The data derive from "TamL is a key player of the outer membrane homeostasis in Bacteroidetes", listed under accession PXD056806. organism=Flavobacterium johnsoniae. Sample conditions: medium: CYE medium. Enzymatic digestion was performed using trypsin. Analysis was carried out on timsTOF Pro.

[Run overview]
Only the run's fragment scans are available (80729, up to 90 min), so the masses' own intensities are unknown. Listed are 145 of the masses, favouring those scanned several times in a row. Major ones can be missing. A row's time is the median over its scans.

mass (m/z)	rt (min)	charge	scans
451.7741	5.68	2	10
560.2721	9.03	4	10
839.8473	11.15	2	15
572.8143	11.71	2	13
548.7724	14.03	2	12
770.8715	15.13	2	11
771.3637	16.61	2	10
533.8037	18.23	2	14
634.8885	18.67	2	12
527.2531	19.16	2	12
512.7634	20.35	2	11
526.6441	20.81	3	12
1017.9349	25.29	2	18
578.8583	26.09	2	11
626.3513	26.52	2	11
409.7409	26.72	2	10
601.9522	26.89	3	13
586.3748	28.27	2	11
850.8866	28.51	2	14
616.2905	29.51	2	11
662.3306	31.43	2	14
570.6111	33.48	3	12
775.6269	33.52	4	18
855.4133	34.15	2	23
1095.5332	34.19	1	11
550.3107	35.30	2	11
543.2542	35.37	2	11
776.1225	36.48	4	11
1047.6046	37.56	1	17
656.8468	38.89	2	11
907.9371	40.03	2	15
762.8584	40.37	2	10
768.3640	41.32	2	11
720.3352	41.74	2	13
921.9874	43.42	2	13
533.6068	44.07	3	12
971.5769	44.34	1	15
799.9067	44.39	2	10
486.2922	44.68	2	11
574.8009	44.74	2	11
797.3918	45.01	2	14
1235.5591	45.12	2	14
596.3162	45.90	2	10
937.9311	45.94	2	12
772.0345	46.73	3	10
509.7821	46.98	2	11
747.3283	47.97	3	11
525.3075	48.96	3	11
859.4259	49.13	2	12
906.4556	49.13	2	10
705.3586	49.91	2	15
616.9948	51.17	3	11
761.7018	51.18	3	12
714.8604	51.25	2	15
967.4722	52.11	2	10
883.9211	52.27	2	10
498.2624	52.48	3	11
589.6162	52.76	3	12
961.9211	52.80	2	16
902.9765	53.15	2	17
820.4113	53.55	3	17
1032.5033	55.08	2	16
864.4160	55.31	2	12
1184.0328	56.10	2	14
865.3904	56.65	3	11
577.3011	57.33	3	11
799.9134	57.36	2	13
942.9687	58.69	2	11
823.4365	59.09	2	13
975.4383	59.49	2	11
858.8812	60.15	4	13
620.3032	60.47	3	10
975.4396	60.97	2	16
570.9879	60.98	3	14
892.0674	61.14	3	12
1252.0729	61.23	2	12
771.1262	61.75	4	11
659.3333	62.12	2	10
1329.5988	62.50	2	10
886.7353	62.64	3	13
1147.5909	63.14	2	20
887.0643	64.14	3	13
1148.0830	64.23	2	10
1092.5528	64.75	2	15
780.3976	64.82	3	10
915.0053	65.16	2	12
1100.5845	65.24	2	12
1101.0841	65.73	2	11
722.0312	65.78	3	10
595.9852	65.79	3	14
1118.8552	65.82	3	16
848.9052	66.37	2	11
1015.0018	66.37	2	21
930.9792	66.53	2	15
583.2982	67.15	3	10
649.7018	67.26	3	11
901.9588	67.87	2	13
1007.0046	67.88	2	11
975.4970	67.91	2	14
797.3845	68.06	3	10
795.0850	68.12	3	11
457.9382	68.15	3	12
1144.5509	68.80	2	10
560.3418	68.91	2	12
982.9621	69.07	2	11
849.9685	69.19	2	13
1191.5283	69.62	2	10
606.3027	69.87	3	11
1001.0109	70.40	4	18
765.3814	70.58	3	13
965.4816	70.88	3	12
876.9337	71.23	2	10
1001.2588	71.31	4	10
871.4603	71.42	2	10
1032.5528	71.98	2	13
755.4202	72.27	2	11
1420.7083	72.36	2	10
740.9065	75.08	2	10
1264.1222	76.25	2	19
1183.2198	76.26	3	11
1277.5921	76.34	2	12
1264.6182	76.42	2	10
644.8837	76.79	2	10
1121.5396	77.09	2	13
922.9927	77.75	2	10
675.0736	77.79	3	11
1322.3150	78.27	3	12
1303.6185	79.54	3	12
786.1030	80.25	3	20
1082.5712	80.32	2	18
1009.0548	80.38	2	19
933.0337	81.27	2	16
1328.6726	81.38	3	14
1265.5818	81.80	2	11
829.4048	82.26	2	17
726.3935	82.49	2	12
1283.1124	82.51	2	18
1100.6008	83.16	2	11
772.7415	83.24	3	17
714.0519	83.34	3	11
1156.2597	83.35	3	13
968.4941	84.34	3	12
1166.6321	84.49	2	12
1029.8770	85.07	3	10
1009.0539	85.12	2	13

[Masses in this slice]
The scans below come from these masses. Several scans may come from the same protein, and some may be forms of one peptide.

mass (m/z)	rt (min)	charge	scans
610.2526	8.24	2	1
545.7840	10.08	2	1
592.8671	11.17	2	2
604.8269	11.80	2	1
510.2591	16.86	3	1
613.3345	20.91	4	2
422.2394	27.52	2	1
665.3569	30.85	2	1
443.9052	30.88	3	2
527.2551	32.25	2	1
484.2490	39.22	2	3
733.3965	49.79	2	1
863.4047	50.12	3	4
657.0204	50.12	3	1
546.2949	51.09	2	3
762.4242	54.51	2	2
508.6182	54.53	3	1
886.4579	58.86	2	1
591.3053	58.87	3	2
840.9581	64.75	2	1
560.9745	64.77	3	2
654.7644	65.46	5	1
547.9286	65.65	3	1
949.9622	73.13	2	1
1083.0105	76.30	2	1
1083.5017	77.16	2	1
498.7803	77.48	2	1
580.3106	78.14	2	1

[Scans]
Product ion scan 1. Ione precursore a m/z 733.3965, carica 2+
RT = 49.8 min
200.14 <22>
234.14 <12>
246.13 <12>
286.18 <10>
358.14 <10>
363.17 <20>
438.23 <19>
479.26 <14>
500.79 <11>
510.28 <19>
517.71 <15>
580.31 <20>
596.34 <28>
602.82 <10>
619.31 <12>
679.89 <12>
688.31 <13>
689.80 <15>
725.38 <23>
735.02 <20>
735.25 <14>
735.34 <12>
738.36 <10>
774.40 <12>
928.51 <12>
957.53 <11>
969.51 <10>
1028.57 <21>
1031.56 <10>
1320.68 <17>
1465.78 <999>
Interpreted peaks: y2 +SK at 234.14, y4 +GF at 438.23, y6 +AA at 580.31, b9 at 957.53, b9^2+ at 479.26, b10 +A at 1028.57, y11-H2O at 1031.56, precursor at 1465.78
Top candidate: RM[+15.9949]IPSTAIAAGFSK (0.55); alternatively RMIPSTSIAAGFSK (0.15); alternatively something unlisted (0.30)
More than one peptide fits the precursor and some of the fragments.

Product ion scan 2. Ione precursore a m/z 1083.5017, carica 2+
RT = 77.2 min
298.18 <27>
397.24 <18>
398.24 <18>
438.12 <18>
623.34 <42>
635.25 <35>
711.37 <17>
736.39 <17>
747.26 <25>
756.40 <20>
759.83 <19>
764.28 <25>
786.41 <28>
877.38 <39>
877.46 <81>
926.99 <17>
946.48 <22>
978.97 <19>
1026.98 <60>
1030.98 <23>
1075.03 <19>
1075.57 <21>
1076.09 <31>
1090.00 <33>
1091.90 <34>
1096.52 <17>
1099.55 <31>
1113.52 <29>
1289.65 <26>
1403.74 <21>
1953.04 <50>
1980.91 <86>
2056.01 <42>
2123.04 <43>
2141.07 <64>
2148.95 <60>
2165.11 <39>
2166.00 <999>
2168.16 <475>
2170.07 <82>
Interpreted peaks: y5 at 623.34, y6 +Y at 786.41, y10 at 1289.65, y16 at 1980.91, b6 at 635.25, b7 +E at 764.28, b8 +I at 877.38, b7-NH3 at 747.26
Top candidate: NAN[+0.9840]GNYEIFNLEYAEYIK (0.75); alternatively NANGN[+0.9840]YEIFNLEYAEYIK (0.10); alternatively something unlisted (0.15)
Positional isomers that this scan does not fully resolve.

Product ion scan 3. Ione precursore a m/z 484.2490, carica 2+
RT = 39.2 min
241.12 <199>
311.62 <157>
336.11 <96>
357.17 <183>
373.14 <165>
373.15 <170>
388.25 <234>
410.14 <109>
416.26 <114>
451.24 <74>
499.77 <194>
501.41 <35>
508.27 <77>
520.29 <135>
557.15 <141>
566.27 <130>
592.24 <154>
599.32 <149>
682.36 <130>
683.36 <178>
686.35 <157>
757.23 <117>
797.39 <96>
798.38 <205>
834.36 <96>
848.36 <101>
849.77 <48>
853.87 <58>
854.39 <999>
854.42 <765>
Interpreted peaks: y4 at 388.25, y6 +YM at 682.36, y7 +D at 797.39, y8 +G at 854.42, internal DYM at 410.14
Top candidate: IGDYMLAGK (0.99)

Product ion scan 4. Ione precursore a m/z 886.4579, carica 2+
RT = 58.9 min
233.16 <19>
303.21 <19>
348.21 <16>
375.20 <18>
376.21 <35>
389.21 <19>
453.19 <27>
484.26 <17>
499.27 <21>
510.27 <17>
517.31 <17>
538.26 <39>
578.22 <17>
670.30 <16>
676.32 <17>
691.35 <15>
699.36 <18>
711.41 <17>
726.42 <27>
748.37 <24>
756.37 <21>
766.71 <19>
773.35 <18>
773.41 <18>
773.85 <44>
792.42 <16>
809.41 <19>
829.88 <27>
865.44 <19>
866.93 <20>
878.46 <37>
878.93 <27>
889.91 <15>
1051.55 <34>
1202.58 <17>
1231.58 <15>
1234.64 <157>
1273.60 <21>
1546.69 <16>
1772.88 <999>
Interpreted peaks: y2 +KR at 303.21, y4 +VD at 517.31, y6 +YE at 809.41, y10 at 1234.64, y11^2+ +Y at 699.36, y12^2+ +N at 756.37, b3 +IFN at 375.20, b4 +Y at 538.26, a2 at 233.16
Top candidate: IFNYPSIQYEVDKR (0.90)

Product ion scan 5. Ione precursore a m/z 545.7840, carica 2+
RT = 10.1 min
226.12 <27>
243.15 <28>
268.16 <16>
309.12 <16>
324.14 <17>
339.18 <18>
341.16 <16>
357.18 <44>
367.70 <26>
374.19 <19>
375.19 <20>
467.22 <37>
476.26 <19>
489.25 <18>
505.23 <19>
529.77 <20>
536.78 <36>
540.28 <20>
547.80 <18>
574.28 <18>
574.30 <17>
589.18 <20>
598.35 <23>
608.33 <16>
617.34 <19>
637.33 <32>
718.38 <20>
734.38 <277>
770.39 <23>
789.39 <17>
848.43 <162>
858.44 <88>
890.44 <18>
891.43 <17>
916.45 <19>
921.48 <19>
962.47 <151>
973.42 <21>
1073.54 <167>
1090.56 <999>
Interpreted peaks: y3 +YER at 467.22, y5 +GL at 637.33, y6 +P at 734.38, y6^2+ at 367.70, y7 +N at 848.43, y8 +N at 962.47, b2 +KN at 243.15, b3 +N at 357.18, b8 at 916.45, b2-NH3 at 226.12, b3-H2O at 339.18, b7-NH3 at 770.39, precursor-H2O^2+ at 536.78, precursor at 1090.56
Top candidate: KNNPGLYER (0.99)

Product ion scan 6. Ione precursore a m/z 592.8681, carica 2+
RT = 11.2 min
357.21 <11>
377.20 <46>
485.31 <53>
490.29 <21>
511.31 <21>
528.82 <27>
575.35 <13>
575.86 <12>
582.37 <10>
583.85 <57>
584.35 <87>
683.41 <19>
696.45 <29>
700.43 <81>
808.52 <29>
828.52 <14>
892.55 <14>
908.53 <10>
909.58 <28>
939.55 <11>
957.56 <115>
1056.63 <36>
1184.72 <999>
Interpreted peaks: y3 +TEK at 377.20, y4 +I at 490.29, y6 +PI at 700.43, y7 +K at 828.52, y8 +E at 957.56, y9 +V at 1056.63, y9^2+ at 528.82, b3 +KVE at 357.21, b4 +K at 485.31, b7 +PII at 808.52, b8 +T at 909.58, y6-NH3 at 683.41, y8-H2O at 939.55, b8-NH3 at 892.55, precursor-H2O^2+ at 583.85, precursor-NH3^2+ at 584.35, precursor at 1184.72
Top candidate: KVEKPIITEK (0.99)

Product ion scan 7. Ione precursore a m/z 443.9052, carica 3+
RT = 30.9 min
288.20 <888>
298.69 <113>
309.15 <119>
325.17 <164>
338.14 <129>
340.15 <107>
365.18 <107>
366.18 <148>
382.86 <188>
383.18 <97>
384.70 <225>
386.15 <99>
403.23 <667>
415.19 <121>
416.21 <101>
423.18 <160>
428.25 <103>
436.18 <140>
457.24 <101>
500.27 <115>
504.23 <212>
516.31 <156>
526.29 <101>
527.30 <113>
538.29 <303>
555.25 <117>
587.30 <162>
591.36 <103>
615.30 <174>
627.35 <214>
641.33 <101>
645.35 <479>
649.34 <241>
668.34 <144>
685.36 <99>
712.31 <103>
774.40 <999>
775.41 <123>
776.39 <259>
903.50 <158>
Interpreted peaks: y2 +IR at 288.20, y3 +D at 403.23, y4 +I at 516.31, y5 +E at 645.35, y6 +E at 774.40, b6 at 685.36, y5-H2O at 627.35, b5-H2O at 538.29, internal KEEI at 500.27
Top candidate: QLADKEEIDIR (0.99)

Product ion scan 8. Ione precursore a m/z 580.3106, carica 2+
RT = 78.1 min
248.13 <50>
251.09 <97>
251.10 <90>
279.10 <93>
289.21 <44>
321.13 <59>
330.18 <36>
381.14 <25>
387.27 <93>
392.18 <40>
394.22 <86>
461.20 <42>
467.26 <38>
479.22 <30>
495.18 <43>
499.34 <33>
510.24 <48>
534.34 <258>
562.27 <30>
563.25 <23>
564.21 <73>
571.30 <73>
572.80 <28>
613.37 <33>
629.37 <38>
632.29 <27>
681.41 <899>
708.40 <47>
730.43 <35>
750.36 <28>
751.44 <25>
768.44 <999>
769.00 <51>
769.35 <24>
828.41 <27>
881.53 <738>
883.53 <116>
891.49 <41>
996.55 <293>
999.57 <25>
Interpreted peaks: y3 +VIR at 387.27, y4 +F at 534.34, y5 +F at 681.41, y6 +S at 768.44, y7 +L at 881.53, y8 +D at 996.55, b2 +YD at 279.10, b3 +L at 392.18, b4 +S at 479.22, b4-H2O at 461.20, a2 at 251.10, precursor-H2O^2+ at 571.30, internal FFV at 394.22
Top candidate: YDLSFFVIR (0.99)

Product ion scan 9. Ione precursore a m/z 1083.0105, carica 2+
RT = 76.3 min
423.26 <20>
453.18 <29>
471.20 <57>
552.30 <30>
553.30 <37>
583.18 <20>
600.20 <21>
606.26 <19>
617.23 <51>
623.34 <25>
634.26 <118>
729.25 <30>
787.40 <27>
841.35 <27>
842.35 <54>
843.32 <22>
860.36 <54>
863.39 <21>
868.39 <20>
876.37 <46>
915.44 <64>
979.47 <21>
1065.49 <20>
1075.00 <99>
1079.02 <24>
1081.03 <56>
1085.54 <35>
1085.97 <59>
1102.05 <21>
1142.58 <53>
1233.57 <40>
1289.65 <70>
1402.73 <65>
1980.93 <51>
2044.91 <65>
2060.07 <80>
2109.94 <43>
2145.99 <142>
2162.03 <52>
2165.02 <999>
Interpreted peaks: y3 +YIK at 423.26, y4 +E at 552.30, y5 +A at 623.34, y7 +EY at 915.44, y9 +NL at 1142.58, y10 +F at 1289.65, y11 +I at 1402.73, b5 at 471.20, b6 +Y at 634.26, b5-H2O at 453.18, b6-NH3 at 617.23, b11-NH3 at 1233.57, a6 at 606.26, precursor at 2165.02
Top candidate: NANGNYEIFNLEYAEYIK (0.99)

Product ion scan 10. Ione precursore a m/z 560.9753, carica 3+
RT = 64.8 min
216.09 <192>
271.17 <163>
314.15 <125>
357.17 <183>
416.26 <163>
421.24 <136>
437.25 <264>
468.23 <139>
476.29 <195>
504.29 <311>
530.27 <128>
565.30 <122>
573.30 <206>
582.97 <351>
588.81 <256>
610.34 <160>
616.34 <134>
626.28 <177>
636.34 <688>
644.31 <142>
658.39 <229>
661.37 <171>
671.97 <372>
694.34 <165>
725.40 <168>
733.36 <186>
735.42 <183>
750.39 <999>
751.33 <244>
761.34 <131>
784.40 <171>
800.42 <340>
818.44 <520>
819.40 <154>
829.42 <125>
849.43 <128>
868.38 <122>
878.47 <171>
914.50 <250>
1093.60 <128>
Interpreted peaks: y3 +YVR at 437.25, y4 +Q at 565.30, y5 +A at 636.34, y6 +N at 750.39, b7 at 818.44, y6-NH3 at 733.36, b5-NH3 at 573.30, b7-H2O at 800.42, b8-NH3 at 914.50, internal TVKF at 476.29
Top candidate: NTVKFDLLNAQYVR (0.90)

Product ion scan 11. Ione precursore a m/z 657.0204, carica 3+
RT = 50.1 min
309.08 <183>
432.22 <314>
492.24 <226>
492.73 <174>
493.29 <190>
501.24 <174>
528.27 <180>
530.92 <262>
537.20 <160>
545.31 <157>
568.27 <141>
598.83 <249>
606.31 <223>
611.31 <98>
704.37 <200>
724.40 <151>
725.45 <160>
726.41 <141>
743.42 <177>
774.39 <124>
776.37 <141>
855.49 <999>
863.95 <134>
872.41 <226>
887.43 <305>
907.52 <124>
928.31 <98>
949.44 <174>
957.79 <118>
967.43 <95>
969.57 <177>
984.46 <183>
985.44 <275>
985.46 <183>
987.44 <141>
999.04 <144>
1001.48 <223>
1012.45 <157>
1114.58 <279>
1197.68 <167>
Interpreted peaks: y3 +QER at 432.22, y4 +I at 545.31, y7 +NNN at 887.43, y8 +N at 1001.48, y8^2+ at 501.24, y9 +I at 1114.58, y15^2+ at 863.95, b8 at 855.49, b11^2+ +INN at 598.83, y8-NH3 at 984.46, y8-H2O^2+ at 492.24, y8-NH3^2+ at 492.73, b6-H2O at 611.31, b7-H2O at 724.40, b13-NH3^2+ at 704.37, y8-NH3 isotope at 985.46
Top candidate: NKADVTLIINNNNIQER (0.90)

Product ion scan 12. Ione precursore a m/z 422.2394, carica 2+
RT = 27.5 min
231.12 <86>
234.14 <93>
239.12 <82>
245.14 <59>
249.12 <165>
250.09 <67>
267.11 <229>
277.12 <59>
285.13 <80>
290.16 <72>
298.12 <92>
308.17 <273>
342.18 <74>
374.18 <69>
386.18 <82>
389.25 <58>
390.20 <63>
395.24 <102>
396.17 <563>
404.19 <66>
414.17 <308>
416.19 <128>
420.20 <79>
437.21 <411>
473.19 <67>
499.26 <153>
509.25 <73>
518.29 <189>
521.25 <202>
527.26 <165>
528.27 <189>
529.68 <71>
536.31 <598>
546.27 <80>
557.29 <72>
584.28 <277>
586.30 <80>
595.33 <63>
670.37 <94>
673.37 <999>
Interpreted peaks: y4 at 536.31, y5 +H at 673.37, b3 +GIH at 308.17, b4 +E at 437.21, b5 +F at 584.28, y3-H2O at 389.25, y4-H2O at 518.29, internal EFL at 390.20, internal HEF-H2O at 396.17, internal HEF at 414.17, internal IHEF at 527.26
Top candidate: GIHEFLK (0.95)

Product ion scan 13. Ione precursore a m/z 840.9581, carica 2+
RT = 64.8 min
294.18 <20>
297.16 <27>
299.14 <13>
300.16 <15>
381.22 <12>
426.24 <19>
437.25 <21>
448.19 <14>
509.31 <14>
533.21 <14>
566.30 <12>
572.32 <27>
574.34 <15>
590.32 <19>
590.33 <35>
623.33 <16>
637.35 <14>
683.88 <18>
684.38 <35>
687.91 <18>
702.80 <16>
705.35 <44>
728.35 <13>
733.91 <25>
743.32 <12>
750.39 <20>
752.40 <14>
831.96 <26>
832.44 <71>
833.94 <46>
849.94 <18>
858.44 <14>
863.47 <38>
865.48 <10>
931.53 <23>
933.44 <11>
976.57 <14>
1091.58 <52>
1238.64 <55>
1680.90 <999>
Interpreted peaks: y3 +YVR at 437.25, y6 +NAQ at 750.39, y7 +L at 863.47, y8 +L at 976.57, y9 +D at 1091.58, y10 +F at 1238.64, y11^2+ +K at 683.88, b5 at 590.33, b6 +D at 705.35, b8 +LL at 931.53, b3-H2O at 297.16, b4-NH3 at 426.24, b5-H2O at 572.32, precursor-H2O^2+ at 831.96, precursor-NH3^2+ at 832.44, precursor at 1680.90
Top candidate: NTVKFDLLNAQYVR (0.99)

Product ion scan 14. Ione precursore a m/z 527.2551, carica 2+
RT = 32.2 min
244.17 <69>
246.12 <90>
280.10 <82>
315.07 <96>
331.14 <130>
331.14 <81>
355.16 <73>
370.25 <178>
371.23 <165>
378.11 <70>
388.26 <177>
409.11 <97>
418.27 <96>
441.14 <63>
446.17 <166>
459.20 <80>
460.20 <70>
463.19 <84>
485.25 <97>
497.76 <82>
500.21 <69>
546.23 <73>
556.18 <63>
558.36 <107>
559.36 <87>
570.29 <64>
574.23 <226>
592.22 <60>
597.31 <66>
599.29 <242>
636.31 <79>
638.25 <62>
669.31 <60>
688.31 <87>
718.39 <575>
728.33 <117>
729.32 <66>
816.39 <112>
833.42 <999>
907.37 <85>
Interpreted peaks: y3 +QIK at 388.26, y5 +GI at 558.36, y6 +C[+57.0215] at 718.39, y7 +D at 833.42, y3-NH3 at 371.23, y7-NH3 at 816.39, internal C[+57.0215]GI at 331.14, internal DC[+57.0215]GI at 446.17, internal C[+57.0215]GIQ at 459.20
Top candidate: GYDC[+57.0215]GIQIK (0.99)

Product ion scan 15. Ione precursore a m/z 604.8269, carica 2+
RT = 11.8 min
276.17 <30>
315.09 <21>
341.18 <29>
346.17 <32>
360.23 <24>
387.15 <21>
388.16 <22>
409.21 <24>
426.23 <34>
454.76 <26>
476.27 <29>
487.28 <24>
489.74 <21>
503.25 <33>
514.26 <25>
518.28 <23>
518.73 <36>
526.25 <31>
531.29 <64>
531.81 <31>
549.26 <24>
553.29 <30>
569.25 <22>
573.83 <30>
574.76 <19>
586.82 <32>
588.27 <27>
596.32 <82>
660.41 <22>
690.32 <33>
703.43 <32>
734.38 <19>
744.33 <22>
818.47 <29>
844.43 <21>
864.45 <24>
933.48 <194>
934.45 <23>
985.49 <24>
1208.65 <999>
Interpreted peaks: y4 at 476.27, y6 +VK at 703.43, y7 +D at 818.47, y8 +D at 933.48, y9^2+ +K at 531.29, b2 +FK at 276.17, b5-NH3 at 588.27, b7-H2O at 844.43, precursor-NH3^2+ at 596.32
Top candidate: FKDDVKEVTK (0.99)

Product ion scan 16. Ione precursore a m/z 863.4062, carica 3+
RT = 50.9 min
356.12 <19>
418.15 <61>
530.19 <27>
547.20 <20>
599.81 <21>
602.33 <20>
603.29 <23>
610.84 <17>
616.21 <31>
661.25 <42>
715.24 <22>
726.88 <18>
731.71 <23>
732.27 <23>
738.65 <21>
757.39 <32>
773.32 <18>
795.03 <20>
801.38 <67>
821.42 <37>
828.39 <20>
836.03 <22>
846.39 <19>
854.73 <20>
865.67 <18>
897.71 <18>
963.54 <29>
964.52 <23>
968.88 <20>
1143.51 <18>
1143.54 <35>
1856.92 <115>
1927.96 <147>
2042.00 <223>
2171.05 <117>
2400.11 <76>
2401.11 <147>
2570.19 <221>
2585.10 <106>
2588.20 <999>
Interpreted peaks: y13^2+ at 757.39, y14^2+ +Q at 821.42, y16 +TN at 1856.92, y17 +A at 1927.96, y18 +N at 2042.00, y19 +E at 2171.05, y20^2+ +D at 1143.54, y21 +N at 2400.11, b4 at 418.15, b5 +E at 547.20, b6 +N at 661.25, b7 +A at 732.27, b7-NH3 at 715.24, precursor at 2588.20, y21 isotope at 2401.11
Top candidate: STNDENATNQMYQKPN[+0.9840]GTLLGYK (0.75); alternatively STNDENATNQMYQ[+0.9840]KPNGTLLGYK (0.10); alternatively something unlisted (0.15)
Positional isomers that this scan does not fully resolve.

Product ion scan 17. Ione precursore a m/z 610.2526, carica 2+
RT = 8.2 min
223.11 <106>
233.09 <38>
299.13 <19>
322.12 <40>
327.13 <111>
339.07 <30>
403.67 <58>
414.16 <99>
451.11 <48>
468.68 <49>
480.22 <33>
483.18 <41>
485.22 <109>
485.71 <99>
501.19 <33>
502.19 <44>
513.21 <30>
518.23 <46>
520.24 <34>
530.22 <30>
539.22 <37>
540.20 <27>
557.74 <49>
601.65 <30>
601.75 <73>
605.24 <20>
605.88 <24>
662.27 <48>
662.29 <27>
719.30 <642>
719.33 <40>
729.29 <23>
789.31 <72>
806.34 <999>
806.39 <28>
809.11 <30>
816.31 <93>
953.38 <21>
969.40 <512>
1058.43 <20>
Interpreted peaks: y4 at 518.23, y7 +GGS at 719.30, y8 +S at 806.34, y8^2+ at 403.67, y9 +Y at 969.40, b3 +SYY at 414.16, b4 +S at 501.19, b8 at 816.31, y8-NH3 at 789.31, y10-H2O^2+ at 557.74, b2-H2O at 233.09, b4-H2O at 483.18, b5-H2O at 540.20, a2 at 223.11
Top candidate: SYYSGGSNDNR (0.99)

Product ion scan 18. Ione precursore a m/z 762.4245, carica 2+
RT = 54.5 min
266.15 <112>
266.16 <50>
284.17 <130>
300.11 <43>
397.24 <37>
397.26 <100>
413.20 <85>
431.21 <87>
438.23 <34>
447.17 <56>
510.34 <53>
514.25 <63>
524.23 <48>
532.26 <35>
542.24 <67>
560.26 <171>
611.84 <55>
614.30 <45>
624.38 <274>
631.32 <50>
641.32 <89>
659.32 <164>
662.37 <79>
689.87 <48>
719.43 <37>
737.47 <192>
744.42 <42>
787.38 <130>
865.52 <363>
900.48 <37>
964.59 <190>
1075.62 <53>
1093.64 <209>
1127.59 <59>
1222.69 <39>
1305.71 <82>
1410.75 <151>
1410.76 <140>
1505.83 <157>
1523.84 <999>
Interpreted peaks: y2 +HK at 284.17, y3 +I at 397.26, y4 +I at 510.34, y5 +N at 624.38, y6 +I at 737.47, y7 +Q at 865.52, y8 +V at 964.59, y9 +E at 1093.64, y10 +E at 1222.69, y10^2+ at 611.84, y11^2+ +T at 662.37, y12 +S at 1410.76, b4 at 431.21, b5 +E at 560.26, b6 +V at 659.32, b7 +Q at 787.38, b8 +I at 900.48, b10 +NI at 1127.59, y2-H2O at 266.16, y9-H2O at 1075.62, y11-H2O at 1305.71, b4-H2O at 413.20, b5-H2O at 542.24, b6-H2O at 641.32, a5 at 532.26, precursor at 1523.84, internal STEE at 447.17
Top candidate: LSTEEVQINIIHK (0.99)

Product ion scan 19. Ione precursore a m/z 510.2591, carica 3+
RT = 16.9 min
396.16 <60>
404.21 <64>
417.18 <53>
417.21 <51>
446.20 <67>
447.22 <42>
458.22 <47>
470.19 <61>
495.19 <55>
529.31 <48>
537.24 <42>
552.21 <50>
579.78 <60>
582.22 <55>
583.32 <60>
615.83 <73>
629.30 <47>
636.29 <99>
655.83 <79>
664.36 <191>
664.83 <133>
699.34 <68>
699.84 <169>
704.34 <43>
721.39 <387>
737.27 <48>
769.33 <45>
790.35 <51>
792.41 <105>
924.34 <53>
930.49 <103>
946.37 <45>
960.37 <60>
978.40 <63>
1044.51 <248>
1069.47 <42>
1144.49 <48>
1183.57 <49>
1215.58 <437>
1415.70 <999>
Interpreted peaks: y5 at 664.36, y6 +G at 721.39, y7 +A at 792.41, y9 +DH at 1044.51, y10^2+ +N at 579.78, y11 +G at 1215.58, y12^2+ +I at 664.83, y13 +S at 1415.70, y12-H2O^2+ at 655.83, y13-H2O^2+ at 699.34, y13-NH3^2+ at 699.84
Top candidate: ISIGNDHAGPEYKK (0.90)

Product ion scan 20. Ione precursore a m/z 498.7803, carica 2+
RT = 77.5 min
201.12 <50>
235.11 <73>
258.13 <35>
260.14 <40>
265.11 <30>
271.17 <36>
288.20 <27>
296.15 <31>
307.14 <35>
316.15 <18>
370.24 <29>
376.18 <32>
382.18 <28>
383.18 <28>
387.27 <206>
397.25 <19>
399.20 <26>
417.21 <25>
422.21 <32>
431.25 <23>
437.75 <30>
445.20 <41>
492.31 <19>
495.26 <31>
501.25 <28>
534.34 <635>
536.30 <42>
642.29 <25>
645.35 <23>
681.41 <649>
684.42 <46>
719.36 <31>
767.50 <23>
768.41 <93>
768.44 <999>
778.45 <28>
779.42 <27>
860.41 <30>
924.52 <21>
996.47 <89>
Against scan 8, the neutral mass is about 163.06 Da lighter. Recurring here: that scan's y3, y4, y5 and y6. Shifted by that mass: scan 8's b4 to 316.15 (b3 here).
Interpreted peaks: y2 +IR at 288.20, y3 +V at 387.27, y4 +F at 534.34, y5 +F at 681.41, y6 +S at 768.44, b3 +DLS at 316.15, y2-NH3 at 271.17, y3-NH3 at 370.24, internal SF at 235.11, internal SFF at 382.18, internal LSFF at 495.26
Top candidate: DLSFFVIR (0.99)

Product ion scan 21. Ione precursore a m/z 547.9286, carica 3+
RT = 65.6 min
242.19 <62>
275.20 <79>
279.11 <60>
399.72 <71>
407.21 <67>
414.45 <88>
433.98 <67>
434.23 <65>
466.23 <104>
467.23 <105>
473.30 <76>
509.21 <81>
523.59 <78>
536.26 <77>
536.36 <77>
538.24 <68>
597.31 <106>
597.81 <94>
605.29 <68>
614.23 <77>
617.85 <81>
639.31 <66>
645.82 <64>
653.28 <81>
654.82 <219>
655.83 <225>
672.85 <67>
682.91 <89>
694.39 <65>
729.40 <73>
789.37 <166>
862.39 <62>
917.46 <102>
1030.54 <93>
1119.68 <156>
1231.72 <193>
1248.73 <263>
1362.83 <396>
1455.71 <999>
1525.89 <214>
Interpreted peaks: y4 at 466.23, y6 +HW at 789.37, y7 +K at 917.46, y8 +I at 1030.54, y9^2+ +Y at 597.31, y10^2+ +D at 654.82, y11 +F at 1455.71, y10-H2O^2+ at 645.82
Top candidate: GEFDYIKHWDFGK (0.99)

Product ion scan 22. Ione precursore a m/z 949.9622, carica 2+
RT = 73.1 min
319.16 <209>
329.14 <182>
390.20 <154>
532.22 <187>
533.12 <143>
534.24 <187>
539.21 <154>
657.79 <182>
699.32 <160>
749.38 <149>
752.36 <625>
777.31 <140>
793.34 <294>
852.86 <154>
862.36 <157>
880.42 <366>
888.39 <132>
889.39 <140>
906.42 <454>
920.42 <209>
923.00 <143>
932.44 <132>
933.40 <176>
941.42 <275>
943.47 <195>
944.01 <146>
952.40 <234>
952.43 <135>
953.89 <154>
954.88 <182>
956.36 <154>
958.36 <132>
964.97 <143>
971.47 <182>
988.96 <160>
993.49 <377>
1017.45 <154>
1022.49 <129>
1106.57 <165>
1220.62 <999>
Interpreted peaks: y3 +GDK at 319.16, y4 +A at 390.20, y7 +SQF at 752.36, y8 +Q at 880.42, y9 +L at 993.49, y10 +I at 1106.57, y11 +N at 1220.62, b5 at 532.22, b7 +FN at 793.34, b8 +I at 906.42, b8-NH3 at 889.39
Top candidate: ISDSEFNILQSQFAGDK (0.99)

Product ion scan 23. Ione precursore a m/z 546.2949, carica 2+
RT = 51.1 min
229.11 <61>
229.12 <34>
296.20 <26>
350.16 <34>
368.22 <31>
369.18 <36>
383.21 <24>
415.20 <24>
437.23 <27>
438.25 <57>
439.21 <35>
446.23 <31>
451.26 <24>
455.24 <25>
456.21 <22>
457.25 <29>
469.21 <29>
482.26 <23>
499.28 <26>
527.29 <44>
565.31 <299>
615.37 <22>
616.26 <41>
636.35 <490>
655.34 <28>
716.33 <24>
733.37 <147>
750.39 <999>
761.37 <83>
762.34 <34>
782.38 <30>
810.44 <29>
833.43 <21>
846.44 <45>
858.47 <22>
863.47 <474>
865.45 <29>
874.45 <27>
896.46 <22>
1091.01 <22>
Against scan 10, the neutral mass is about 589.33 Da lighter. The peaks in common include that scan's y4, y5 and y6. Moved by the same mass: that scan's b7 to 229.12 (b2 here).
Interpreted peaks: y4 at 565.31, y5 +A at 636.35, y6 +N at 750.39, y7 +L at 863.47, b2 +DL at 229.12, b5 +LNA at 527.29, b6 +Q at 655.34, y6-NH3 at 733.37, y7-NH3 at 846.44, b4-NH3 at 439.21
Top candidate: DLLNAQYVR (0.99)

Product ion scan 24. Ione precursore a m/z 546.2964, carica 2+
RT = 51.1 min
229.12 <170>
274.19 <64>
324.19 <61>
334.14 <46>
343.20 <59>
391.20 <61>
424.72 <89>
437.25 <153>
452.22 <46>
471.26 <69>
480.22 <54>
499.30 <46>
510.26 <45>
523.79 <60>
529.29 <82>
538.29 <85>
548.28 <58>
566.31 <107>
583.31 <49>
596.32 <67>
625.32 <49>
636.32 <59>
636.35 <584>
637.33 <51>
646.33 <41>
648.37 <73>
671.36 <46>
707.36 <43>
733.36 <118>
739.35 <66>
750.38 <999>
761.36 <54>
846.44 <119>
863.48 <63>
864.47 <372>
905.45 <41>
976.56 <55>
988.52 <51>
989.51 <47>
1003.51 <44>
Same precursor as scan 23 and at about the same time. The peaks in common include that scan's b2, y5, y6 and y7.
Interpreted peaks: y2 +VR at 274.19, y3 +Y at 437.25, y5 +AQ at 636.35, y6 +N at 750.38, y7 +L at 863.48, y8 +L at 976.56, b2 +DL at 229.12, y4-NH3 at 548.28, y6-NH3 at 733.36, y7-NH3 at 846.44, b3-H2O at 324.19, b5-NH3 at 510.26, b6-H2O at 637.33, internal QYV at 391.20
Top candidate: DLLNAQYVR (0.99)

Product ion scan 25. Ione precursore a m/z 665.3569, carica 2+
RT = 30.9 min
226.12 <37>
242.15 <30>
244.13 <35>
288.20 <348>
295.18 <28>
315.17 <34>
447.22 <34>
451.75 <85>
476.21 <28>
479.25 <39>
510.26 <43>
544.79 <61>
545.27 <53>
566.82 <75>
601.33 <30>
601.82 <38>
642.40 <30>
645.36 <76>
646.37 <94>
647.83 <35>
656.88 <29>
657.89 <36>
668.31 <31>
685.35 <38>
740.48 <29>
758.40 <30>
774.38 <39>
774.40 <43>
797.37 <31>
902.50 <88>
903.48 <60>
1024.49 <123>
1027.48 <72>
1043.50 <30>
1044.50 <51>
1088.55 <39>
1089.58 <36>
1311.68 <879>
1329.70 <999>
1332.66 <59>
Same neutral mass as scan 7, in a different charge state and at about the same time. Shared peaks include that scan's b6, y2, y5 and y6.
Interpreted peaks: y2 +IR at 288.20, y5 +EID at 645.36, y6 +E at 774.40, y7 +K at 902.50, y7^2+ at 451.75, y9 +AD at 1088.55, y9^2+ at 544.79, y10^2+ +L at 601.33, b2 +QL at 242.15, b6 at 685.35, b3-H2O at 295.18, b7-NH3 at 797.37, b9-H2O at 1024.49, precursor at 1329.70, internal ADK at 315.17
Top candidate: QLADKEEIDIR (0.99)

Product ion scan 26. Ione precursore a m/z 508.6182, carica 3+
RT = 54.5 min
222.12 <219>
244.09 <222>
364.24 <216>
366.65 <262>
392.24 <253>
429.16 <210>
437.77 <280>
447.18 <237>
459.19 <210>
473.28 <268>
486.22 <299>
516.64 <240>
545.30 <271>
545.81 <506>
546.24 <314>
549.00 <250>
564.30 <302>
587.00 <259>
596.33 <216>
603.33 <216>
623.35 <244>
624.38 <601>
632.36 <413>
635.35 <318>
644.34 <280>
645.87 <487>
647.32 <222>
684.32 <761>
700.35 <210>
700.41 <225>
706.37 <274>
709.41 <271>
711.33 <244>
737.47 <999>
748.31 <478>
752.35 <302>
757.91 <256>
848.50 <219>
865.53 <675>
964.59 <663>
The same neutral mass as scan 18, in a different charge state and at about the same time. Recurring here: that scan's y5, y6, y7 and y8.
Interpreted peaks: y5 at 624.38, y6 +I at 737.47, y7 +Q at 865.53, y8 +V at 964.59, y7-NH3 at 848.50, y10-NH3^2+ at 603.33, internal EEVQ at 486.22
Top candidate: LSTEEVQINIIHK (0.90)

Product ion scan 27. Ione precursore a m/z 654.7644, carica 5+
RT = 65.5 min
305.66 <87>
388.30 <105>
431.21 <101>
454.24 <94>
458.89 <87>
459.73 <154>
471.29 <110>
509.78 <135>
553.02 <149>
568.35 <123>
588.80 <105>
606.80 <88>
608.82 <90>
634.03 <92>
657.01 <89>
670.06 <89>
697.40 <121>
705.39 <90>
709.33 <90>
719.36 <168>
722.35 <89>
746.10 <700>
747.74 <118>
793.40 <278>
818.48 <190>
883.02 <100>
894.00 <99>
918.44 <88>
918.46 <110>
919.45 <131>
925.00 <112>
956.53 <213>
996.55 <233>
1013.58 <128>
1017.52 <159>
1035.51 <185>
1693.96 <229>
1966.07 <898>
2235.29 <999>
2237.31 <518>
Interpreted peaks: y3 +KIK at 388.30, y9 at 996.55, y15 at 1693.96, y16^2+ +A at 883.02, y17^2+ +F at 956.53, y20 +PII at 2235.29, b11 at 1035.51, y6-NH3 at 697.40, b7-H2O at 719.36, b9-H2O^2+ at 431.21, b10-H2O at 918.44, b10-H2O^2+ at 459.73, b11-H2O at 1017.52, internal KVDK at 471.29
Top candidate: EAISHAQAAGVPIIFAINKVDKPNANPDKIK (0.60); alternatively something unlisted (0.40)

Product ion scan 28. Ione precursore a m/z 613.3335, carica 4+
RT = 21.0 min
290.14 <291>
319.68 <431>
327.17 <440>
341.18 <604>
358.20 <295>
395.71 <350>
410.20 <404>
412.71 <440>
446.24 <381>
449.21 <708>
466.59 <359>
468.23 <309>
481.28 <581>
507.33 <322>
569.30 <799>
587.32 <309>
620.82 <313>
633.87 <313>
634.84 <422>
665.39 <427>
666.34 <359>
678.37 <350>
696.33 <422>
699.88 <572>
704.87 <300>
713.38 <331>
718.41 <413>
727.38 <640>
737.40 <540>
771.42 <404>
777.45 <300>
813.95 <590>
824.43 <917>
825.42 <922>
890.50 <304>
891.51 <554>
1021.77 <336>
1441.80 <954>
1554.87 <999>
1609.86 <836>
Interpreted peaks: y3 +PNK at 358.20, y5 +PN at 569.30, y7 +GT at 727.38, y8 +P at 824.43, y8^2+ at 412.71, b5 at 507.33, b7 +GT at 665.39, b10 +PGA at 890.50, b16 at 1441.80, b16^3+ at 481.28, b18^2+ +NA at 813.95, y3-NH3 at 341.18, y6-NH3^2+ at 327.17, b14-NH3^2+ at 633.87, b18-NH3 at 1609.86, internal TPNP at 410.20
Top candidate: IAPKPGTPGAPKPATGNAPGTPNPNK (0.90)

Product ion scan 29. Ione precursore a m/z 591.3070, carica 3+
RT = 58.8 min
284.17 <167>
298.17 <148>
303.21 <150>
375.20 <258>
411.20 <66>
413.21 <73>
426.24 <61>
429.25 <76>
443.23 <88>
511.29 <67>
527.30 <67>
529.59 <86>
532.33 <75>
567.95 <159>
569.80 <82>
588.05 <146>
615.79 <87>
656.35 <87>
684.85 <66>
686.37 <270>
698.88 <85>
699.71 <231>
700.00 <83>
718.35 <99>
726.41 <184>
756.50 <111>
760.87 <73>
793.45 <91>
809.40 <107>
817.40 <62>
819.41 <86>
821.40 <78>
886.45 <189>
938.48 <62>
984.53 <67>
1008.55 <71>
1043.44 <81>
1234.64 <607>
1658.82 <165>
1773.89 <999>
Same neutral mass as scan 4, in a different charge state and at about the same time. Shared peaks include that scan's b3, y2 and y10.
Interpreted peaks: y2 +KR at 303.21, y10 at 1234.64, y13 +FNY at 1658.82, b3 +IFN at 375.20, y13-NH3^2+ at 821.40, precursor^2+ at 886.45, internal PSIQ at 426.24, internal PSIQYE at 718.35
Top candidate: IFNYPSIQYEVDKR (0.90)

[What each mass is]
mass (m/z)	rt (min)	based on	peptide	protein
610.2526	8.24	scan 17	SYYSGGSNDNR	Surface antigen (A0A1M5GMC7)
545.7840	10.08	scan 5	KNNPGLYER	Surface antigen (A0A1M5GMC7)
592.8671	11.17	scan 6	KVEKPIITEK	infB
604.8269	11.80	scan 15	FKDDVKEVTK	infB
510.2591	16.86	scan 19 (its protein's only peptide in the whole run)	ISIGNDHAGPEYKK	Ribose 5-phosphate isomerase B (A0A1M5HMM0) (rests on one peptide)
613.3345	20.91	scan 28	IAPKPGTPGAPKPATGNAPGTPNPNK	infB
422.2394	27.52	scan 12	GIHEFLK	Surface antigen (A0A1M5GMC7)
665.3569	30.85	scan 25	QLADKEEIDIR	infB
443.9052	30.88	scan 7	QLADKEEIDIR	infB
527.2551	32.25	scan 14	GYDC[+57.0215]GIQIK	infB
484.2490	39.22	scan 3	IGDYMLAGK	infB
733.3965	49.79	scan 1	RM[+15.9949]IPSTAIAAGFSK (uncertain)	-
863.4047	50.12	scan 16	STNDENATNQMYQKPN[+0.9840]GTLLGYK (site uncertain)	Surface antigen (A0A1M5GMC7)
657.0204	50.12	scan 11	NKADVTLIINNNNIQER	Surface antigen (A0A1M5GMC7)
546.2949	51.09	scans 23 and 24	DLLNAQYVR	Surface antigen (A0A1M5GMC7)
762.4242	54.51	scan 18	LSTEEVQINIIHK	infB
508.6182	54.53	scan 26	LSTEEVQINIIHK	infB
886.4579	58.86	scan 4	IFNYPSIQYEVDKR	Surface antigen (A0A1M5GMC7)
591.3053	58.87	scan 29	IFNYPSIQYEVDKR	Surface antigen (A0A1M5GMC7)
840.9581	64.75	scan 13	NTVKFDLLNAQYVR	Surface antigen (A0A1M5GMC7)
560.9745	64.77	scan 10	NTVKFDLLNAQYVR	Surface antigen (A0A1M5GMC7)
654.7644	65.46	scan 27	EAISHAQAAGVPIIFAINKVDKPNANPDKIK (uncertain)	infB, if the peptide is right
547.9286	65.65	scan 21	GEFDYIKHWDFGK	Surface antigen (A0A1M5GMC7)
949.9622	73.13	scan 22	ISDSEFNILQSQFAGDK	infB
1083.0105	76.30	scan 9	NANGNYEIFNLEYAEYIK	Surface antigen (A0A1M5GMC7)
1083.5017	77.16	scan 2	NAN[+0.9840]GNYEIFNLEYAEYIK (site uncertain)	Surface antigen (A0A1M5GMC7)
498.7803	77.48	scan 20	DLSFFVIR	Surface antigen (A0A1M5GMC7)
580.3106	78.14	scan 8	YDLSFFVIR	Surface antigen (A0A1M5GMC7)

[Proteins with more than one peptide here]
- Scans 2, 4, 5, 8, 9, 10, 11, 12, 13, 16, 17, 20, 21, 23, 24 and 29: 12 peptides of Surface antigen (SAMN05444388_101477, A0A1M5GMC7). These scans cover residues 45-67, 89-97, 118-124, 256-272, 356-369, 513-526, 656-686, 713-723 and 806-814 of its 851 residues.
- Scans 3, 6, 7, 14, 15, 18, 22, 25, 26 and 28: 8 peptides of Translation initiation factor IF-2 (infB, A5FJF9). These scans cover residues 42-58, 170-179, 264-289, 659-667, 777-789, 822-832 and 914-932 of its 956 residues. Scan 27 may belong here too.